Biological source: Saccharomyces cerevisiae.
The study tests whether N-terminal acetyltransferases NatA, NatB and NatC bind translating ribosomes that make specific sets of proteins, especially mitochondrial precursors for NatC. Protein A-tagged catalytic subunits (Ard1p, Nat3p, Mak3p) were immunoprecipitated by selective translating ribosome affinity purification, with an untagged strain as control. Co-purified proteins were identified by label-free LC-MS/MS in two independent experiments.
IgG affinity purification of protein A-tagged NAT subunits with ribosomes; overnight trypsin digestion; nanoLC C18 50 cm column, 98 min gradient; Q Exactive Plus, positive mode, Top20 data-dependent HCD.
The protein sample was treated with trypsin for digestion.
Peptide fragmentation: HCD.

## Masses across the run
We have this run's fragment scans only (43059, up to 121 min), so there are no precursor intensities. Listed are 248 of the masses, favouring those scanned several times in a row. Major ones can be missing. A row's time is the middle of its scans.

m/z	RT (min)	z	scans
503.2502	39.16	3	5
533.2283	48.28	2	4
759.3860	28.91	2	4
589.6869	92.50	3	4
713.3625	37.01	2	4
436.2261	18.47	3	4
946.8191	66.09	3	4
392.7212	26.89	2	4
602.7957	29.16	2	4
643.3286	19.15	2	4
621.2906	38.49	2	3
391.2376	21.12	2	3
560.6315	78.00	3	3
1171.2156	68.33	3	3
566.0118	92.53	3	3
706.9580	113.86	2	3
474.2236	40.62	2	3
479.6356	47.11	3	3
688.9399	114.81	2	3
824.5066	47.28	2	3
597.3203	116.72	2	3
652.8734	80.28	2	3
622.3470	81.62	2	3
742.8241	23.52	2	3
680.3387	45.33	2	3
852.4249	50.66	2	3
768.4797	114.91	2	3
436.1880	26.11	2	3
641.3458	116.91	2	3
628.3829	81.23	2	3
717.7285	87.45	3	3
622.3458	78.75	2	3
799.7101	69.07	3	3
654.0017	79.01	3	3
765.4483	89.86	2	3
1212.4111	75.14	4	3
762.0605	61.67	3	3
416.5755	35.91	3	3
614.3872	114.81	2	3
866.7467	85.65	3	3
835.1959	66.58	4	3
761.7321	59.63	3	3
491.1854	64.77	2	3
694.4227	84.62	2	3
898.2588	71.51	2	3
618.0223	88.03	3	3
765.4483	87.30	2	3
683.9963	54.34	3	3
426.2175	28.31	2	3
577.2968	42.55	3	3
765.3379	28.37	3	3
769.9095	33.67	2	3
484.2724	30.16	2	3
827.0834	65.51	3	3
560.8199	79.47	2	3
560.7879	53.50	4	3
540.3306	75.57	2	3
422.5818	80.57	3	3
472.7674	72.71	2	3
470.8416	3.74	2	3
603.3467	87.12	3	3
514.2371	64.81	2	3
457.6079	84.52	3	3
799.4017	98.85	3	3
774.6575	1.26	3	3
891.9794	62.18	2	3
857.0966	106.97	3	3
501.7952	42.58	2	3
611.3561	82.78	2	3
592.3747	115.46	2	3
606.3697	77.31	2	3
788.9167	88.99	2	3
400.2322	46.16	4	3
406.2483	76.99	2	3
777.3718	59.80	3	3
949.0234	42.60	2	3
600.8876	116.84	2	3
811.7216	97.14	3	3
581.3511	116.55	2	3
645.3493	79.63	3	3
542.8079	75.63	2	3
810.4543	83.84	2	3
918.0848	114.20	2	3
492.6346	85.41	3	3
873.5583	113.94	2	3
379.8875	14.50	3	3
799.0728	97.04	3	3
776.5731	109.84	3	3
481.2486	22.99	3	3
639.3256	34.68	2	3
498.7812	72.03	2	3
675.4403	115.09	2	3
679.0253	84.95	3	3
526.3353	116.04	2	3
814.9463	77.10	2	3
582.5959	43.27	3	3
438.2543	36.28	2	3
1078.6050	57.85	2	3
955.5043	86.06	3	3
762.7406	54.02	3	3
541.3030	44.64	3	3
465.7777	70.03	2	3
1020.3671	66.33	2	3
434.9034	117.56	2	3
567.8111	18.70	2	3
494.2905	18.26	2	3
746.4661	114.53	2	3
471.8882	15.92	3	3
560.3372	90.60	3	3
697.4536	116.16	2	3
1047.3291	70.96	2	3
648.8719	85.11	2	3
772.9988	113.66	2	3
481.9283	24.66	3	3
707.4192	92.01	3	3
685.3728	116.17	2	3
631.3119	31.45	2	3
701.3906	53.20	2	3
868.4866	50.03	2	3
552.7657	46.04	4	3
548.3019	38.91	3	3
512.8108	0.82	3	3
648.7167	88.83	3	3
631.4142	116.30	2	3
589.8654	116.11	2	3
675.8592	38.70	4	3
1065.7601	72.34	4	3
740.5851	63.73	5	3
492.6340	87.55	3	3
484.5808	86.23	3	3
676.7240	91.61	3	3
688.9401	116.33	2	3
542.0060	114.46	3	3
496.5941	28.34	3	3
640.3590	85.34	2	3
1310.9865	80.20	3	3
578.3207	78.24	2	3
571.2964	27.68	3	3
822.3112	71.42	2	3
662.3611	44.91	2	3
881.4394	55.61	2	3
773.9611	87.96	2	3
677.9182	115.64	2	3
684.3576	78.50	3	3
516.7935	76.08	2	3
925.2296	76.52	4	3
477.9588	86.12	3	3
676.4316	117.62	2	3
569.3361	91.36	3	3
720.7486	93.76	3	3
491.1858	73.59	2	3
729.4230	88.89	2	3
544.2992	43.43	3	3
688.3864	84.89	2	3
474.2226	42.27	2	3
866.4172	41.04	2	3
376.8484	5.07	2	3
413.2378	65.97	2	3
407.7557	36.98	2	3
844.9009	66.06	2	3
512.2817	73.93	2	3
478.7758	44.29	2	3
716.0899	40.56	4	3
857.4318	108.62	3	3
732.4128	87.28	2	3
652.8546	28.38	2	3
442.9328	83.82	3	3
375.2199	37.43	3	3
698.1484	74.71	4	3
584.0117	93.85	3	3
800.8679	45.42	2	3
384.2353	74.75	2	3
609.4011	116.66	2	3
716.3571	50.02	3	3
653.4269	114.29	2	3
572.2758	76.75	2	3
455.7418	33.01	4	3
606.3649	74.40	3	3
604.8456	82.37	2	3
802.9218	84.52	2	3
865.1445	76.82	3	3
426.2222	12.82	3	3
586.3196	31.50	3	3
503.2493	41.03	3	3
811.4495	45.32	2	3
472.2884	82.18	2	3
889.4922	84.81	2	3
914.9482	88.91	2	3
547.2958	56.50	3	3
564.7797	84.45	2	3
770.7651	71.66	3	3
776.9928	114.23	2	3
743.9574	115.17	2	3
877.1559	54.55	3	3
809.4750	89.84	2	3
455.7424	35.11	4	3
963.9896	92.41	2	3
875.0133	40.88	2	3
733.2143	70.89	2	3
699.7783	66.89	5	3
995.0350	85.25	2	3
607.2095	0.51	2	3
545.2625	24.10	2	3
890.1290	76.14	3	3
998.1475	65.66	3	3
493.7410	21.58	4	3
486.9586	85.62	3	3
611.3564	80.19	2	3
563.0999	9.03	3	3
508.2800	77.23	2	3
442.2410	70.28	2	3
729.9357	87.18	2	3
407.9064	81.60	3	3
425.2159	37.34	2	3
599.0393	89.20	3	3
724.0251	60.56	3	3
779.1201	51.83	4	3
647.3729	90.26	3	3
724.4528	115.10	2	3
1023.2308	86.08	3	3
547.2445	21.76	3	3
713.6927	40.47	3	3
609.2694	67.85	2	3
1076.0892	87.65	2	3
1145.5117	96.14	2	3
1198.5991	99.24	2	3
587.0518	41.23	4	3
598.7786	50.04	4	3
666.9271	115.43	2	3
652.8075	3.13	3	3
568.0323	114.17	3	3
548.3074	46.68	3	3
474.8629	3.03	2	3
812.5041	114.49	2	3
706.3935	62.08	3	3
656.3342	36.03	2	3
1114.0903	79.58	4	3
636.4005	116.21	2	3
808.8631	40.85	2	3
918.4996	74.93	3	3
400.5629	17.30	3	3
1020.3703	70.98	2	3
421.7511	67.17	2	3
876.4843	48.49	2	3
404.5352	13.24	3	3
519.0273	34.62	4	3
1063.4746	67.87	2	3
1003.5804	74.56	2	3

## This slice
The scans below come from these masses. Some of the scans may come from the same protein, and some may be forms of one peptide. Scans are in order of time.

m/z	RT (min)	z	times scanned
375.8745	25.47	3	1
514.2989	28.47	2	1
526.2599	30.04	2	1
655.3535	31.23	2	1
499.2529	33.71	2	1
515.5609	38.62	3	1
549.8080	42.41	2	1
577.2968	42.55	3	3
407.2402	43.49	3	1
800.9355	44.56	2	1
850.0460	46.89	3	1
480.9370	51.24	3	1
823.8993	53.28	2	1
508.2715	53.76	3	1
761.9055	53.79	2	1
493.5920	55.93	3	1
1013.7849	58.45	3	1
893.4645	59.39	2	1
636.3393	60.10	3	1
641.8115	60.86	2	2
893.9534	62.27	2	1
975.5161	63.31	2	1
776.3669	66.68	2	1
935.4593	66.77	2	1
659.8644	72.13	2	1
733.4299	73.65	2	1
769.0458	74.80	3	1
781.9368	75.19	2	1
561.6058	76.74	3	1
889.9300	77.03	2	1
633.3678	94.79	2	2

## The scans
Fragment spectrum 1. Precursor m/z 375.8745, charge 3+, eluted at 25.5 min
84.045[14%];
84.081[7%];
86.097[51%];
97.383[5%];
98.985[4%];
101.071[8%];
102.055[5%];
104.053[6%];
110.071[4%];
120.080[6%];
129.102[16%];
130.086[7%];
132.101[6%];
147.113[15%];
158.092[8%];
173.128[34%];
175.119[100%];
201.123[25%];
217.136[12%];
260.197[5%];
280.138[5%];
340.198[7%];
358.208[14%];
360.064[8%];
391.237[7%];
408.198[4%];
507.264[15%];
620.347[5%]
Marked peaks: 84.045 (imm E-H2O); 84.081 (imm K-NH3); 86.097 (imm L/I); 102.055 (imm E); 104.053 (imm M); 110.071 (imm H); 129.102 (y1-H2O); 130.086 (y1-NH3); 147.113 (y1); 260.197 (y2); 280.138 (b3); 391.237 (y3); 507.264 (b5)
Candidates:
* AHALNEVMIK	0.99
Protein: DNA polymerase alpha catalytic subunit A (POL1, P13382)

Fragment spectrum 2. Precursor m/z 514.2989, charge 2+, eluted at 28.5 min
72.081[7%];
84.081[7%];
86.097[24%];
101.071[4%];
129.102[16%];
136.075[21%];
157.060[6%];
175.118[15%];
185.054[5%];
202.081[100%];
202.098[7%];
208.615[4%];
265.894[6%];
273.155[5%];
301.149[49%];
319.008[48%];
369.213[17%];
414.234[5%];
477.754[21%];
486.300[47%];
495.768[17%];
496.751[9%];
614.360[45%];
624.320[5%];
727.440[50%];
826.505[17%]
Marked peaks: 72.081 (imm V); 86.097 (imm L/I); 101.071 (imm Q); 175.118 (y1); 185.054 (b2-NH3); 202.081 (b2); 273.155 (a3); 301.149 (b3); 414.234 (b4); 486.300 (y4); 614.360 (y5); 727.440 (y6); 826.505 (y7)
Candidates:
* SNVIQPTIR	0.99
Protein: Protein AIR2 (AIR2, Q12476)

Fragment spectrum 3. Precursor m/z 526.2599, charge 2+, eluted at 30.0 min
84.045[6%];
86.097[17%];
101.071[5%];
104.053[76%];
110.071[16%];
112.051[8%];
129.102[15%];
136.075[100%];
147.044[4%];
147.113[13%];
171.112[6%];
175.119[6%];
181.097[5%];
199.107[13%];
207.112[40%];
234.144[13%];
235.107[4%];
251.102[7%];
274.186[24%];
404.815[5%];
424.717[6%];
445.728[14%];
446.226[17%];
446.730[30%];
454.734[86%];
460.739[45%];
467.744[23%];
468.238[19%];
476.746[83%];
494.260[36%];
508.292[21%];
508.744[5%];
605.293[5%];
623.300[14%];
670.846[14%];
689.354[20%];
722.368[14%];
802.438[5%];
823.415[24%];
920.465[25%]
Marked peaks: 84.045 (imm E-H2O); 104.053 (imm M); 129.102 (y1-H2O); 136.075 (imm Y); 147.113 (y1); 171.112 (int. PT-CO); 181.097 (int. PT-H2O); 199.107 (int. PT); 234.144 (y2); 251.102 (int. YS); 460.739 (y8^2); 494.260 (y4); 605.293 (y5-H2O); 623.300 (y5); 722.368 (y6); 823.415 (y7); 920.465 (y8)
Candidates:
* MPTVEPYSK	0.99
Protein: U3 small nucleolar RNA-associated protein 4 (UTP4, Q06679)

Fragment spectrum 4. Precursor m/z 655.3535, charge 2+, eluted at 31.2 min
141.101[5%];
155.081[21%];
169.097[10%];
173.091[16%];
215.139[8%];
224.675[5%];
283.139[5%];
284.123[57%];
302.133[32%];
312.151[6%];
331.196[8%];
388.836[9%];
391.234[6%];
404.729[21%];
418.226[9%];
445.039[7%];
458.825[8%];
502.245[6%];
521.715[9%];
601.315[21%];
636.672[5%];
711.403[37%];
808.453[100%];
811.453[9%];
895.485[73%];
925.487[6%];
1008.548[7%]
Marked peaks: 155.081 (b2-H2O); 173.091 (b2); 284.123 (b3-H2O); 302.133 (b3); 331.196 (y3); 391.234 (int. PPPV); 404.729 (y8^2); 418.226 (y4); 502.245 (b5); 711.403 (y7); 808.453 (y8); 895.485 (y9)
Candidates:
* ATEISPPPVSPSK	0.99
Protein: mRNA transport factor GFD1 (GFD1, Q04839)

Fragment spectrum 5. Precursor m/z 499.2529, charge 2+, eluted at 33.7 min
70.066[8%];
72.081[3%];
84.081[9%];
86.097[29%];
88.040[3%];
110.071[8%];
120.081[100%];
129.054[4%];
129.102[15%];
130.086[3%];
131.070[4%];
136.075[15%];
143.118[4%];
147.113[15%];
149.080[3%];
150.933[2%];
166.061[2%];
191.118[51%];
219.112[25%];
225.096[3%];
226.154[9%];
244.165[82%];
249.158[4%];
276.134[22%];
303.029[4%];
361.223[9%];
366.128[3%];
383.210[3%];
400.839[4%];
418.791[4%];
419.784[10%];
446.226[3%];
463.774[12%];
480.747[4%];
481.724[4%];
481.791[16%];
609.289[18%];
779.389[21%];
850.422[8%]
Marked peaks: 70.066 (imm P); 84.081 (imm K-NH3); 86.097 (imm L/I); 88.040 (imm D); 120.081 (imm F); 129.102 (y1-H2O); 130.086 (y1-NH3); 136.075 (imm Y); 147.113 (y1); 191.118 (a2); 219.112 (b2); 226.154 (y2-H2O); 244.165 (y2); 276.134 (b3); 366.128 (int. YSD); 446.226 (y4); 609.289 (y5); 779.389 (y7); 850.422 (y8)
Candidates:
* FAGIYSDPK	0.99
Protein: Pre-rRNA-processing protein ESF1 (ESF1, Q06344)

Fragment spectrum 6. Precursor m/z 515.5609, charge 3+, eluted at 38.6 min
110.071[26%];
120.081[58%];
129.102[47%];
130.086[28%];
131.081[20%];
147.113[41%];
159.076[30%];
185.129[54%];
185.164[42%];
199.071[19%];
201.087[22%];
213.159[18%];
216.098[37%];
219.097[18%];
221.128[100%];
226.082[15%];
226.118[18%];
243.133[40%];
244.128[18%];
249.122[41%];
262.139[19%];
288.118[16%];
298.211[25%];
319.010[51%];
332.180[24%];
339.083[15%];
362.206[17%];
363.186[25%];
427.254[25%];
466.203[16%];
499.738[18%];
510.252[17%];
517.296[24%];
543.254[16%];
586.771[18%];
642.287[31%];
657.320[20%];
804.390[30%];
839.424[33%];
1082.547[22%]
Marked peaks: 110.071 (imm H); 120.081 (imm F); 129.102 (y1-H2O); 130.086 (y1-NH3); 147.113 (y1); 216.098 (a2); 226.082 (b2-H2O); 244.128 (y2-H2O); 262.139 (y2); 363.186 (y3); 499.738 (y8^2); 510.252 (y4); 543.254 (y9^2); 586.771 (y10^2); 642.287 (y11-H2O^2); 657.320 (y5); 804.390 (y6)
Candidates:
* NEESSGHFFFTDK	0.99
Protein: U3 small nucleolar RNA-associated protein 4 (UTP4, Q06679)

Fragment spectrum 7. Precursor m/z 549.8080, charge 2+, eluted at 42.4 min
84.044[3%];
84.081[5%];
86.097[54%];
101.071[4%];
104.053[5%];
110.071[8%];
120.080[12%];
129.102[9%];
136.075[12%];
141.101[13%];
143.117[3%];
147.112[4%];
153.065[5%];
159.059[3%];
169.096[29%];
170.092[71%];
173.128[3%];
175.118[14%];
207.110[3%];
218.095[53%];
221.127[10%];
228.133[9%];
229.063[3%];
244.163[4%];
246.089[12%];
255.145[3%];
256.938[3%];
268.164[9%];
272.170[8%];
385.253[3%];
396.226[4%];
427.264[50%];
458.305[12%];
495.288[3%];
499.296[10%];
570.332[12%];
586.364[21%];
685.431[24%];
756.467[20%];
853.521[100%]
Marked peaks: 84.044 (imm Q-NH3); 86.097 (imm L/I); 101.071 (imm Q); 104.053 (imm M); 141.101 (int. PA-CO); 169.096 (int. PA); 175.118 (y1); 218.095 (a2); 228.133 (int. VQ); 229.063 (b2-NH3); 246.089 (b2); 268.164 (int. PAV); 427.264 (y8^2); 458.305 (y4); 495.288 (int. PAVQV); 586.364 (y5); 685.431 (y6); 756.467 (y7); 853.521 (y8)
Candidates:
* NMPAVQVALR	0.99
Protein: DNA polymerase alpha catalytic subunit A (POL1, P13382)

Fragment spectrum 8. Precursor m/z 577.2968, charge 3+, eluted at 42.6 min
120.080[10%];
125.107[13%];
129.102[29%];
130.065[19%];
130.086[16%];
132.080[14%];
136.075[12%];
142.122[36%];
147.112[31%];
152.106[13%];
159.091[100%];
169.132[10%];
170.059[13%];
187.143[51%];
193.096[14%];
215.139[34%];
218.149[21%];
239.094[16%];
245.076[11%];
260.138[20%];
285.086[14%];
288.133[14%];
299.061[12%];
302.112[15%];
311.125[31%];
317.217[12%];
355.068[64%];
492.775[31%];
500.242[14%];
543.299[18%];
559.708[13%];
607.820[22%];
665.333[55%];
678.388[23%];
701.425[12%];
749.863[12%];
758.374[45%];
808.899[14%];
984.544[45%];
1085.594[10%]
Marked peaks: 129.102 (y1-H2O); 130.086 (y1-NH3); 147.112 (y1); 159.091 (imm W); 187.143 (a2); 215.139 (b2); 218.149 (y2); 245.076 (int. DE); 260.138 (int. TW-CO); 288.133 (int. TW); 302.112 (int. WD); 317.217 (y3); 492.775 (y9^2); 500.242 (int. DRVE); 543.299 (y10^2); 607.820 (y11^2); 665.333 (y12^2); 701.425 (y6); 749.863 (y13-NH3^2); 758.374 (y13^2); 808.899 (y14^2); 984.544 (y9); 1085.594 (y10)
Candidates:
* LTWDETPADRVEVAK	0.99
Protein: Pre-rRNA-processing protein ESF1 (ESF1, Q06344)

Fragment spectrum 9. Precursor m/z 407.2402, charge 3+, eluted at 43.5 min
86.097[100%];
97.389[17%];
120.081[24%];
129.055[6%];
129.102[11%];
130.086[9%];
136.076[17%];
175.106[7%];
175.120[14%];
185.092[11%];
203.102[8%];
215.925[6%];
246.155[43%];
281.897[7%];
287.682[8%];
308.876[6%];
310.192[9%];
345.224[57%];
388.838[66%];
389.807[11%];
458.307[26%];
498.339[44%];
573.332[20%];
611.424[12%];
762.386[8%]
Marked peaks: 86.097 (imm L/I); 136.076 (imm Y); 175.120 (y1); 246.155 (y2); 345.224 (y3); 458.307 (y4); 573.332 (y5)
Candidates:
* LKEYLDLVAR	0.99
Protein: Nucleoporin NUP84 (NUP84, P52891)

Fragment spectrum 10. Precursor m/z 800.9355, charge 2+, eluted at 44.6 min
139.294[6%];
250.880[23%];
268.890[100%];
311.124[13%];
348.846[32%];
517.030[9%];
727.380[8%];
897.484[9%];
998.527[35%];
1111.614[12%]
Marked peaks: 727.380 (y6); 897.484 (y8); 998.527 (y9); 1111.614 (y10)
Candidates:
* LNNFITAVHINTSR via the M+1 peak	0.90
Protein: U3 small nucleolar RNA-associated protein 4 (UTP4, Q06679)

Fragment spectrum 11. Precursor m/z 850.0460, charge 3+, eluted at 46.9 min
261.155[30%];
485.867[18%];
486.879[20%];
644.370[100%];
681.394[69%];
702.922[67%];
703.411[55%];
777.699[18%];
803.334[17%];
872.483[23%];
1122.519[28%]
Marked peaks: 261.155 (y2); 644.370 (y6); 803.334 (b8); 872.483 (y8)
Candidates:
* LGGSENNMTNNADDNEDIGNLVNK	0.60
Protein: Pre-rRNA-processing protein ESF1 (ESF1, Q06344), if the peptide is right

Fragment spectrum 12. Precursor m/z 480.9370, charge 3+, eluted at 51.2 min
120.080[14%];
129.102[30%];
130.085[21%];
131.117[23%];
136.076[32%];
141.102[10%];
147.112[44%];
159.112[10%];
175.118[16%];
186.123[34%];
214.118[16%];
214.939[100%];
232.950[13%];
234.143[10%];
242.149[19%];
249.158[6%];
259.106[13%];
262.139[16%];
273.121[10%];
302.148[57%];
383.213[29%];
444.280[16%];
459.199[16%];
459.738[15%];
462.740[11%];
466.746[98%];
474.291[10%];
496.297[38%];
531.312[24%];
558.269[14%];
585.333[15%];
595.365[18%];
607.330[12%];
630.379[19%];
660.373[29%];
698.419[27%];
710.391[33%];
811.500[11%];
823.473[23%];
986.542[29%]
Marked peaks: 136.076 (imm Y); 175.118 (y1); 242.149 (b2); 383.213 (y3); 496.297 (y4); 595.365 (y5); 710.391 (y6); 823.473 (y7); 986.542 (y8)
Candidates:
* LQNVYLDVLAHR	0.99
Protein: DNA polymerase alpha catalytic subunit A (POL1, P13382)
Probably mixed in: IRVESLLVSPISK/3 at m/z 480.96, with 147.112 (y1); 234.143 (y2); 444.280 (y4); 531.312 (y5); 585.333 (b5); 630.379 (y6); 698.419 (b6); 811.500 (b7)

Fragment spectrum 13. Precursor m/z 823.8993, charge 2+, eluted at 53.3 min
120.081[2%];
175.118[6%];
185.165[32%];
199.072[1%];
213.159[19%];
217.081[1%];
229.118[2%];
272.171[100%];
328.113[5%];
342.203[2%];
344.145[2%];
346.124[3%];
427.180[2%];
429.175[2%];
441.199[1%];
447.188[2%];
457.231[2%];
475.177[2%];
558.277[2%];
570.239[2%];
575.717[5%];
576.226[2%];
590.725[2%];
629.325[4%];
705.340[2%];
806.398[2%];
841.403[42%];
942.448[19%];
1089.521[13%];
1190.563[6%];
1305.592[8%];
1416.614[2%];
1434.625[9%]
Marked peaks: 120.081 (imm F); 175.118 (y1); 185.165 (a2); 199.072 (int. DT-H2O); 213.159 (b2); 217.081 (int. DT); 229.118 (int. VE); 272.171 (y2); 328.113 (int. EDT-H2O); 342.203 (b3); 344.145 (int. VED); 346.124 (int. EDT); 457.231 (b4); 558.277 (b5); 570.239 (int. PDLED); 629.325 (y5); 705.340 (b6); 806.398 (b7); 841.403 (y7); 942.448 (y8); 1089.521 (y9); 1190.563 (y10); 1305.592 (y11); 1416.614 (y12-H2O); 1434.625 (y12)
Candidates:
* IVEDTFTPDLEDPR	0.99
Protein: Pre-rRNA-processing protein ESF1 (ESF1, Q06344)

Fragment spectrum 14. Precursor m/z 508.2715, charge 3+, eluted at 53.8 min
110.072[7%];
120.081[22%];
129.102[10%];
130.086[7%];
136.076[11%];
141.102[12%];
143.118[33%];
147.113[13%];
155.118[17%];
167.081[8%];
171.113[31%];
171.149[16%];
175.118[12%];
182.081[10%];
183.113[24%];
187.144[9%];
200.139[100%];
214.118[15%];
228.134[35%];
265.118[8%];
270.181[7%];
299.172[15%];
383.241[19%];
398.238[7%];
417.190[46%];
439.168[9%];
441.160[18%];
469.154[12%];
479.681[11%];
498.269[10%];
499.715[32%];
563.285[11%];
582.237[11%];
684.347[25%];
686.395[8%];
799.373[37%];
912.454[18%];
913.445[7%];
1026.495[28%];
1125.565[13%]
Marked peaks: 110.072 (imm H); 129.102 (y1-H2O); 130.086 (y1-NH3); 143.118 (int. AV-CO); 147.113 (y1); 171.113 (int. AV); 200.139 (a2); 214.118 (int. VN); 228.134 (b2); 270.181 (int. AVV); 299.172 (b3); 383.241 (y3); 398.238 (b4); 439.168 (int. WDH); 498.269 (y4); 563.285 (y9^2); 684.347 (y5); 799.373 (y6); 912.454 (y7); 1026.495 (y8); 1125.565 (y9)
Candidates:
* NLAVVNLDWDHVK	0.99
Protein: Pre-rRNA-processing protein ESF1 (ESF1, Q06344)

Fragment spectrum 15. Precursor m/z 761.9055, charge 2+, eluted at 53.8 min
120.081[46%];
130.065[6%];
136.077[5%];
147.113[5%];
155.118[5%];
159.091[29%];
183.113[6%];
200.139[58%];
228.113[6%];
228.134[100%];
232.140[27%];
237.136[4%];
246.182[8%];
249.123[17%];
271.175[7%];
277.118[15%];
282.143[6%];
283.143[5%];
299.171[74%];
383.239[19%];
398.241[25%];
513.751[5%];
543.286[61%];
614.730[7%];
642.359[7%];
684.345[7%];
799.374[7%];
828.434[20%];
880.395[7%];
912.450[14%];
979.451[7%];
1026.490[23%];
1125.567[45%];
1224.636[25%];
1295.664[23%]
The same neutral mass as scan 14, in a different charge state and at about the same time. Recurring here: that scan's b4, y1, y3, y5, y6, y7, y8 and y9.
Marked peaks: 147.113 (y1); 159.091 (imm W); 200.139 (a2); 228.134 (b2); 237.136 (int. HV); 246.182 (y2); 271.175 (a3); 282.143 (b3-NH3); 299.171 (b3); 383.239 (y3); 398.241 (b4); 513.751 (y8^2); 684.345 (y5); 799.374 (y6); 912.450 (y7); 1026.490 (y8); 1125.567 (y9); 1224.636 (y10); 1295.664 (y11)
Candidates:
* NLAVVNLDWDHVK	0.99
Protein: Pre-rRNA-processing protein ESF1 (ESF1, Q06344)

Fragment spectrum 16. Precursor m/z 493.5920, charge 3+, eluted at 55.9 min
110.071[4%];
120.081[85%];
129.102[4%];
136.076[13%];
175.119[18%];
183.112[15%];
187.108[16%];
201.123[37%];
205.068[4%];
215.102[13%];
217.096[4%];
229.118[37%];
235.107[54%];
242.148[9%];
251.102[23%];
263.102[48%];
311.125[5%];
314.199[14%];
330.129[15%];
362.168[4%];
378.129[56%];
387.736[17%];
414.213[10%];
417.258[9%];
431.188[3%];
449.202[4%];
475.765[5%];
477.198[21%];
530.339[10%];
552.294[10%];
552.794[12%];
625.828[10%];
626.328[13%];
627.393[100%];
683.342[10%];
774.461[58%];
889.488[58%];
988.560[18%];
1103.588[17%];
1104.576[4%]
Marked peaks: 120.081 (imm F); 175.119 (y1); 187.108 (int. DV-CO); 201.123 (a2); 215.102 (int. DV); 229.118 (b2); 235.107 (int. DF-CO); 263.102 (int. DF); 314.199 (y5^2); 330.129 (int. DVD); 362.168 (int. FDV); 378.129 (int. DFD); 387.736 (y6^2); 417.258 (y3); 477.198 (int. DFDV); 530.339 (y4); 552.294 (y9^2); 552.794 (y9^2 iso1); 625.828 (y10^2); 626.328 (y10^2 iso1); 627.393 (y5); 683.342 (y11^2); 774.461 (y6); 889.488 (y7); 988.560 (y8); 1103.588 (y9)
Candidates:
* IDFDVDFPINKR	0.99
Protein: U3 small nucleolar RNA-associated protein 4 (UTP4, Q06679)

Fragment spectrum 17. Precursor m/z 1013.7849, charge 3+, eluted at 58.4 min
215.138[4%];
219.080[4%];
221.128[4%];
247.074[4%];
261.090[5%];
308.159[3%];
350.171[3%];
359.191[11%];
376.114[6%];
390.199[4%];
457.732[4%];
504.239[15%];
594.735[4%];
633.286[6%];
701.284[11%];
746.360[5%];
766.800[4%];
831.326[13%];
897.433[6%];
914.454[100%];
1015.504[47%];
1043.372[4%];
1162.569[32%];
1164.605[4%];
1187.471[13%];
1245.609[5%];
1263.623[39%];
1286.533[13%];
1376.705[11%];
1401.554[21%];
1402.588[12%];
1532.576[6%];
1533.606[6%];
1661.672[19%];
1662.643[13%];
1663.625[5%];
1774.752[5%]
Marked peaks: 215.138 (int. IT); 219.080 (int. DM-CO); 247.074 (int. DM); 261.090 (int. ME); 350.171 (int. TFT); 359.191 (b3); 376.114 (int. DME); 390.199 (y3); 457.732 (y9^2); 504.239 (y5); 633.286 (y6); 701.284 (b12^2); 746.360 (y7); 766.800 (b13^2); 831.326 (b14^2); 897.433 (y9-NH3); 914.454 (y9); 1015.504 (y10); 1162.569 (y11); 1187.471 (b10); 1245.609 (y12-H2O); 1263.623 (y12); 1286.533 (b11); 1376.705 (y13); 1401.554 (b12); 1661.672 (b14); 1774.752 (b15)
Candidates:
* KETPNDEDEEVDMEITFTPALEGGNEK via the M+2 peak	0.99
Protein: Pre-rRNA-processing protein ESF1 (ESF1, Q06344)

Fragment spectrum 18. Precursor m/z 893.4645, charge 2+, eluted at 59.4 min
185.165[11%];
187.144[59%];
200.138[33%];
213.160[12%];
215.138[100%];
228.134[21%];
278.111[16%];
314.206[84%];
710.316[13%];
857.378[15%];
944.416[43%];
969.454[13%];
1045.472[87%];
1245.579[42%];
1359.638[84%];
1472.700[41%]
Marked peaks: 185.165 (int. LV-CO); 187.144 (a2); 200.138 (int. IN-CO); 213.160 (int. LV); 215.138 (b2); 228.134 (int. IN); 278.111 (int. NY); 314.206 (b3); 710.316 (y6); 857.378 (y7); 944.416 (y8); 1045.472 (y9); 1245.579 (y11); 1359.638 (y12); 1472.700 (y13)
Candidates:
* TLVINSLTSFSNGNYR	0.99
Protein: U3 small nucleolar RNA-associated protein 4 (UTP4, Q06679)

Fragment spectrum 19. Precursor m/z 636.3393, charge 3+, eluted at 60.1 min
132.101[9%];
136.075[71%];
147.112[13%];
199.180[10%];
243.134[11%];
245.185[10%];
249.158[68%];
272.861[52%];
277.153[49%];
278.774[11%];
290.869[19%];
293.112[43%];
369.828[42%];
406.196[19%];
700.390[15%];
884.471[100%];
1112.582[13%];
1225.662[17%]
Marked peaks: 136.075 (imm Y); 243.134 (int. IE); 249.158 (a2); 277.153 (b2); 293.112 (int. YE); 406.196 (b3); 884.471 (y7); 1112.582 (y9); 1225.662 (y10)
Candidates:
* IYEYIIEVPLHQYAR	0.90
Protein: Pre-mRNA-processing factor 39 (PRP39, P39682)

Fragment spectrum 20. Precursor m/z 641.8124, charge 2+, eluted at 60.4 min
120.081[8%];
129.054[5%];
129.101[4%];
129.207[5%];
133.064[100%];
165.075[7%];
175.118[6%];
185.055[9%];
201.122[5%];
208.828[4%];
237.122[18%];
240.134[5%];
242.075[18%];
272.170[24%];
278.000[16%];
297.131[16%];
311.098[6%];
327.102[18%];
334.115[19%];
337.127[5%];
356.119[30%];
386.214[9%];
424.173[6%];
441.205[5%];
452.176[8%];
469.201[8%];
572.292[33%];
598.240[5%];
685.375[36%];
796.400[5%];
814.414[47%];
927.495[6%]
Marked peaks: 175.118 (y1); 185.055 (b2); 242.075 (b3); 272.170 (y2); 356.119 (b4); 386.214 (y3); 441.205 (a5); 452.176 (b5-NH3); 469.201 (b5); 572.292 (y4); 598.240 (b6); 685.375 (y5); 796.400 (y6-H2O); 814.414 (y6); 927.495 (y7)
Candidates:
* SN(-nh3)GNIEIWNPR	0.70
Protein: U3 small nucleolar RNA-associated protein 4 (UTP4, Q06679), if the peptide is right

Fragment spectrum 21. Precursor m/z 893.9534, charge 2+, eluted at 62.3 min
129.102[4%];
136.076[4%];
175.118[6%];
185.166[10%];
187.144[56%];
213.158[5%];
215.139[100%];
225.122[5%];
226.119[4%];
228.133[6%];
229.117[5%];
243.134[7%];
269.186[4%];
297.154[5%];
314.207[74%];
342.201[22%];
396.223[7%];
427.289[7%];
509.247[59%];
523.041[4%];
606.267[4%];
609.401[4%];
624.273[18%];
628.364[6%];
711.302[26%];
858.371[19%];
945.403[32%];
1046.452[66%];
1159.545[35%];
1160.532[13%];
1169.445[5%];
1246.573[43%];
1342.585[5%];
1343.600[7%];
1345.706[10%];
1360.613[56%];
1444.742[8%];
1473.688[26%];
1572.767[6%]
Relative to scan 18, this peptide measures about 0.98 Da heavier. Shared peaks include scan 18's b2 and b3. Shifted by that mass: that scan's y6 to 711.302, y7 to 858.371, y8 to 945.403, y9 to 1046.452, y11 to 1246.573.
Marked peaks: 136.076 (imm Y); 175.118 (y1); 185.166 (int. LV-CO); 187.144 (a2); 213.158 (int. LV); 215.139 (b2); 228.133 (int. IN); 314.207 (b3); 427.289 (b4); 509.247 (y4); 624.273 (y5); 628.364 (b6); 711.302 (y6); 858.371 (y7); 945.403 (y8); 1046.452 (y9); 1159.545 (y10); 1246.573 (y11); 1342.585 (y12-H2O); 1360.613 (y12); 1473.688 (y13); 1572.767 (y14)
Candidates:
* TLVINSLTSFSN(deam)GNYR	0.99
Protein: U3 small nucleolar RNA-associated protein 4 (UTP4, Q06679)

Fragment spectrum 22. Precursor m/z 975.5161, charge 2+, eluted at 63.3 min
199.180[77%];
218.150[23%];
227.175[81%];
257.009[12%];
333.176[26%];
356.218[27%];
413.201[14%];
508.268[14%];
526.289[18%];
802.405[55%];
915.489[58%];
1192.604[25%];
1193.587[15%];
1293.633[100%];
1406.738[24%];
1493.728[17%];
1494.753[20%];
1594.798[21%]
Marked peaks: 199.180 (a2); 218.150 (y2); 227.175 (b2); 333.176 (y3); 356.218 (b3); 526.289 (b5-H2O); 802.405 (y7); 915.489 (y8); 1192.604 (y10); 1293.633 (y11); 1406.738 (y12); 1594.798 (y14)
Candidates:
* ILETSITNYINNQIDAK	0.99
Protein: Pre-mRNA-processing factor 39 (PRP39, P39682)

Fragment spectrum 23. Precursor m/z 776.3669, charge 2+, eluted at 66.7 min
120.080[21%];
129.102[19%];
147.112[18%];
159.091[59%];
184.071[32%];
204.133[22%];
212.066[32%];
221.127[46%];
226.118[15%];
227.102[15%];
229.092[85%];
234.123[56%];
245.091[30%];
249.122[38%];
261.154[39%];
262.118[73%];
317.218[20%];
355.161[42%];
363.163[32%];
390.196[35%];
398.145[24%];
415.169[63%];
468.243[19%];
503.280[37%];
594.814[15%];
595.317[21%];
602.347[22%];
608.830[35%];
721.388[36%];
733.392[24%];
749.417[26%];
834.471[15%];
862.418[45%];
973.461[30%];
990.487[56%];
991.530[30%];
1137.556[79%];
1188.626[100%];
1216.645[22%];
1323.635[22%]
Marked peaks: 120.080 (imm F); 129.102 (y1-H2O); 147.112 (y1); 159.091 (imm W); 204.133 (y2); 212.066 (b2-NH3); 229.092 (b2); 261.154 (y3); 390.196 (y4); 398.145 (b3-NH3); 415.169 (b3); 503.280 (y5); 602.347 (y6); 733.392 (y7); 973.461 (y9-NH3); 990.487 (y9); 1137.556 (y10); 1323.635 (y11)
Candidates:
* NNWFQEMVIEGGK	0.99
Protein: U3 small nucleolar RNA-associated protein 4 (UTP4, Q06679)

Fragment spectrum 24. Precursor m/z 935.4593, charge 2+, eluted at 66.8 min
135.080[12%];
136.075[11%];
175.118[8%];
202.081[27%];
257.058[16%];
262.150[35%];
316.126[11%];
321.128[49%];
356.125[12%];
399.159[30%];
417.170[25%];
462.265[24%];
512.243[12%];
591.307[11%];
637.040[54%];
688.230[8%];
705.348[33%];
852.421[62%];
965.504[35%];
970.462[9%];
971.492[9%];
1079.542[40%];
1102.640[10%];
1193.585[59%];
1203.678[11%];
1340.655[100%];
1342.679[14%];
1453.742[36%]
Marked peaks: 175.118 (y1); 202.081 (b2); 262.150 (y2); 316.126 (b3); 399.159 (b4-H2O); 417.170 (b4); 462.265 (y4); 512.243 (b5-H2O); 591.307 (y5); 705.348 (y6); 852.421 (y7); 965.504 (y8); 1079.542 (y9); 1193.585 (y10); 1340.655 (y11); 1453.742 (y12)
Candidates:
* SNNTLFNNIFNETVSR	0.99
Protein: Pre-mRNA-processing factor 39 (PRP39, P39682)

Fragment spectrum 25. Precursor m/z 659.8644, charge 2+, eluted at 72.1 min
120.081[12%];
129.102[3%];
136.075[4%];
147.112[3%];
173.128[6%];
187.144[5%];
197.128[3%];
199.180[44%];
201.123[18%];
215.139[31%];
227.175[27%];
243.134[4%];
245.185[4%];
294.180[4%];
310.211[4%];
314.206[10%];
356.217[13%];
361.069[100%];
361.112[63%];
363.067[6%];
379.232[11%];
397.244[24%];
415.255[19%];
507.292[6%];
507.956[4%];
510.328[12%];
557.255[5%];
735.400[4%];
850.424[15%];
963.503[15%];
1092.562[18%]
Marked peaks: 120.081 (imm F); 129.102 (y1-H2O); 147.112 (y1); 199.180 (a2); 227.175 (b2); 294.180 (y2); 356.217 (b3); 507.292 (y4); 735.400 (y6); 850.424 (y7); 963.503 (y8); 1092.562 (y9)
Candidates:
* LLEIDIDNVFK	0.99
Protein: DNA polymerase alpha catalytic subunit A (POL1, P13382)

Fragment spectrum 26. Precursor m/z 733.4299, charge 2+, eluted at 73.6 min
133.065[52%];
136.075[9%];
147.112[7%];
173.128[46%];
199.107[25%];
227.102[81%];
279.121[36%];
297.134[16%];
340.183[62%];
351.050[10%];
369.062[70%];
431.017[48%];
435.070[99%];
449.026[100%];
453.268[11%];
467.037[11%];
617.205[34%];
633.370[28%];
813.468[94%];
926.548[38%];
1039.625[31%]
Marked peaks: 147.112 (y1); 173.128 (a2); 340.183 (int. LPE); 453.268 (int. LPEI); 633.370 (y11^2); 813.468 (y7); 926.548 (y8); 1039.625 (y9)
Candidates:
* SLPEILPLEVIDK	0.90
Protein: LSM complex subunit LSM5 (LSM5, P40089)

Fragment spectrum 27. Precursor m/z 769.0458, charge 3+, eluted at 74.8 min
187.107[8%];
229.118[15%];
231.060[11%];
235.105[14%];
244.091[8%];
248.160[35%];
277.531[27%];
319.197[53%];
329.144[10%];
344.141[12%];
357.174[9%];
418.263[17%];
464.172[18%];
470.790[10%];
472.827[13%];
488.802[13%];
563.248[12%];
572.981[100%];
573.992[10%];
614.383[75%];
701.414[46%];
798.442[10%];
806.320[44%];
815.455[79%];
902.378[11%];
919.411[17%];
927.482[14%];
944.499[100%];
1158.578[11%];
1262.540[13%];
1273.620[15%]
Marked peaks: 229.118 (int. DL); 231.060 (int. DD); 235.105 (b2); 244.091 (int. QD); 248.160 (y2); 319.197 (y3); 329.144 (int. NDV); 344.141 (int. LDD); 357.174 (int. QDL); 418.263 (y4); 464.172 (b4); 563.248 (b5); 614.383 (y6); 701.414 (y7); 798.442 (y8-NH3); 806.320 (b7); 815.455 (y8); 902.378 (b8-NH3); 919.411 (b8); 927.482 (y9-NH3); 944.499 (y9); 1158.578 (y11); 1262.540 (b11); 1273.620 (y12)
Candidates:
* YANDVQDLLDDVENSPVVATK	0.99
Protein: DNA polymerase alpha catalytic subunit A (POL1, P13382)

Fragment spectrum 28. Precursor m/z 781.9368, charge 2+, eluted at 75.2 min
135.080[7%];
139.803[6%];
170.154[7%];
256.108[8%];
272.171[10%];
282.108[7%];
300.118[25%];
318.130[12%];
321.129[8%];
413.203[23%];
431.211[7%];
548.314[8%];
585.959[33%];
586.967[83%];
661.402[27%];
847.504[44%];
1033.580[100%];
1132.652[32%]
Marked peaks: 272.171 (y2); 300.118 (b3-H2O); 318.130 (b3); 413.203 (b4-H2O); 431.211 (b4); 548.314 (y4); 661.402 (y5); 847.504 (y7); 1033.580 (y8); 1132.652 (y9)
Candidates:
* ESTLVWSVIYLPR	0.90
Protein: U3 small nucleolar RNA-associated protein 4 (UTP4, Q06679)

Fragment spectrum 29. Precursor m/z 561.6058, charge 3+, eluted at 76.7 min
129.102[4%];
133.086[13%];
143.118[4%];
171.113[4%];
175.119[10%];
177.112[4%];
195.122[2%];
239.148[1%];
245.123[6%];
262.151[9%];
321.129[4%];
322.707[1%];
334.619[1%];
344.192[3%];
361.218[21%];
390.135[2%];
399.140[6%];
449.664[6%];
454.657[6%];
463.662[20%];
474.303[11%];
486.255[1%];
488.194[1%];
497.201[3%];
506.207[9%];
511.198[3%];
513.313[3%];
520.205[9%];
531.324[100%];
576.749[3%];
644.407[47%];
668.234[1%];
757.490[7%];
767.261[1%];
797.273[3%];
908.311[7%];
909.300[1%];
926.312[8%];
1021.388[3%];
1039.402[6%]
Marked peaks: 175.119 (y1); 513.313 (y4-NH3); 1021.388 (b9-H2O); 1039.402 (b9)
Candidates:
* EEQGTMSEFIELLR via the M+1 peak	0.45
Protein: Transcription elongation factor SPT6 (SPT6, P23615), if the peptide is right

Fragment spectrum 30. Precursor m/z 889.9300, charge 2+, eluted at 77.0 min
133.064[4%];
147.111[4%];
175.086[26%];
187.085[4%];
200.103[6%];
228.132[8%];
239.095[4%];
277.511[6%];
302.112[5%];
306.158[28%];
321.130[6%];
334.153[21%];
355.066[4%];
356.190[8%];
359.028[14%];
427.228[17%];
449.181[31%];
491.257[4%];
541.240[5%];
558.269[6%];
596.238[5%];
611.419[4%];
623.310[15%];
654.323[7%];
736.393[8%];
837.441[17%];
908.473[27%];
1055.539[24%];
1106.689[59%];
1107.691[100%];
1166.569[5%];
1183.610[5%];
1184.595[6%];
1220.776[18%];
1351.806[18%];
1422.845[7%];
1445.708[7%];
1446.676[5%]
Marked peaks: 147.111 (y1); 306.158 (a2); 334.153 (b2); 449.181 (b3); 491.257 (y4-H2O); 596.238 (b4); 623.310 (y5); 736.393 (y6); 837.441 (y7); 908.473 (y8); 1055.539 (y9); 1166.569 (y10-NH3); 1183.610 (y10); 1445.708 (y12)
Candidates:
* FWDFQFATLNQSFK	0.99
Protein: U3 small nucleolar RNA-associated protein 4 (UTP4, Q06679)
Probably mixed in: NLQAMLPTPTVPLLLR/2 at m/z 889.03, with 228.132 (b2); 356.190 (b3); 427.228 (b4); 558.269 (b5); 611.419 (y5); 1106.689 (y10)

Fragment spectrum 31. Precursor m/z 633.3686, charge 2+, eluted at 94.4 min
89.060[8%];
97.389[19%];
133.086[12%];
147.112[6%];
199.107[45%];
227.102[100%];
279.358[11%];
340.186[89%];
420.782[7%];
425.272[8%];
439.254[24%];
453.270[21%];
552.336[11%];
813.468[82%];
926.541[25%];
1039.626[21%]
Compared with scan 26, this peptide measures about 200.12 Da lighter. The peaks in common include that scan's y1, y7 and y9.
Marked peaks: 147.112 (y1); 199.107 (a2); 227.102 (b2); 340.186 (b3); 425.272 (a4); 439.254 (int. PLEV); 453.270 (b4); 552.336 (int. PLEVI); 813.468 (y7); 1039.626 (y9)
Candidates:
* PEILPLEVIDK	0.75
Protein: LSM complex subunit LSM5 (LSM5, P40089), if the peptide is right

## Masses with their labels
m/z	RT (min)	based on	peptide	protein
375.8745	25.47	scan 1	AHALNEVMIK	POL1
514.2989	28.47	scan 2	SNVIQPTIR	AIR2
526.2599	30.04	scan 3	MPTVEPYSK	UTP4
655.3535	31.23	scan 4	ATEISPPPVSPSK	GFD1
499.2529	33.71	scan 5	FAGIYSDPK	ESF1
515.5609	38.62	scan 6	NEESSGHFFFTDK	UTP4
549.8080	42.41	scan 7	NMPAVQVALR	POL1
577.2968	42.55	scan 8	LTWDETPADRVEVAK	ESF1
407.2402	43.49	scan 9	LKEYLDLVAR	NUP84
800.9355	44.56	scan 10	LNNFITAVHINTSR via the M+1 peak	UTP4
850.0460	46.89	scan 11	LGGSENNMTNNADDNEDIGNLVNK (uncertain)	ESF1, if the peptide is right
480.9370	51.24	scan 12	LQNVYLDVLAHR	POL1
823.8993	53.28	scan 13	IVEDTFTPDLEDPR	ESF1
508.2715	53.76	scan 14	NLAVVNLDWDHVK	ESF1
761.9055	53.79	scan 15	NLAVVNLDWDHVK	ESF1
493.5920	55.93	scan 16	IDFDVDFPINKR	UTP4
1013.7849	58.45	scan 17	KETPNDEDEEVDMEITFTPALEGGNEK via the M+2 peak	ESF1
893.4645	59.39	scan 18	TLVINSLTSFSNGNYR	UTP4
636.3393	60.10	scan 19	IYEYIIEVPLHQYAR	PRP39
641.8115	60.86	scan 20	SN(-nh3)GNIEIWNPR (uncertain)	UTP4, if the peptide is right
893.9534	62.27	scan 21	TLVINSLTSFSN(deam)GNYR	UTP4
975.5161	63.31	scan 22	ILETSITNYINNQIDAK	PRP39
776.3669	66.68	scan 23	NNWFQEMVIEGGK	UTP4
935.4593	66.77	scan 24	SNNTLFNNIFNETVSR	PRP39
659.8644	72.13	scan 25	LLEIDIDNVFK	POL1
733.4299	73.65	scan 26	SLPEILPLEVIDK	LSM5
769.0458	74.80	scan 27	YANDVQDLLDDVENSPVVATK	POL1
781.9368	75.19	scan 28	ESTLVWSVIYLPR	UTP4
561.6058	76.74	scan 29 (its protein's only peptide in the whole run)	EEQGTMSEFIELLR via the M+1 peak (only a guess)	SPT6, if the peptide is right (rests on one peptide)
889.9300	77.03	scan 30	FWDFQFATLNQSFK	UTP4
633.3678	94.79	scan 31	PEILPLEVIDK (uncertain)	LSM5, if the peptide is right

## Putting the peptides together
- Scans 1, 7, 12, 25 and 27: 5 peptides of DNA polymerase alpha catalytic subunit A (POL1, P13382). These scans cover residues 226-246, 640-651, 1029-1039, 1145-1154 and 1193-1202 of its 1468 residues.
- Scans 3, 6, 10, 16, 18, 21, 23, 28 and 30: 8 peptides of U3 small nucleolar RNA-associated protein 4 (UTP4, Q06679). These scans cover residues 83-95, 237-249, 264-277, 355-370, 372-380, 566-579, 657-668 and 725-737 of its 776 residues. Scan 20 may belong here too.
- Scans 5, 8, 13, 14, 15 and 17: 5 peptides of Pre-rRNA-processing protein ESF1 (ESF1, Q06344). These scans cover residues 15-23, 148-160, 334-348, 397-423 and 536-549 of its 628 residues. Scan 11 may belong here too.
- Scans 19, 22 and 24: 3 peptides of Pre-mRNA-processing factor 39 (PRP39, P39682). These scans cover residues 183-197, 342-357 and 402-418 of its 629 residues.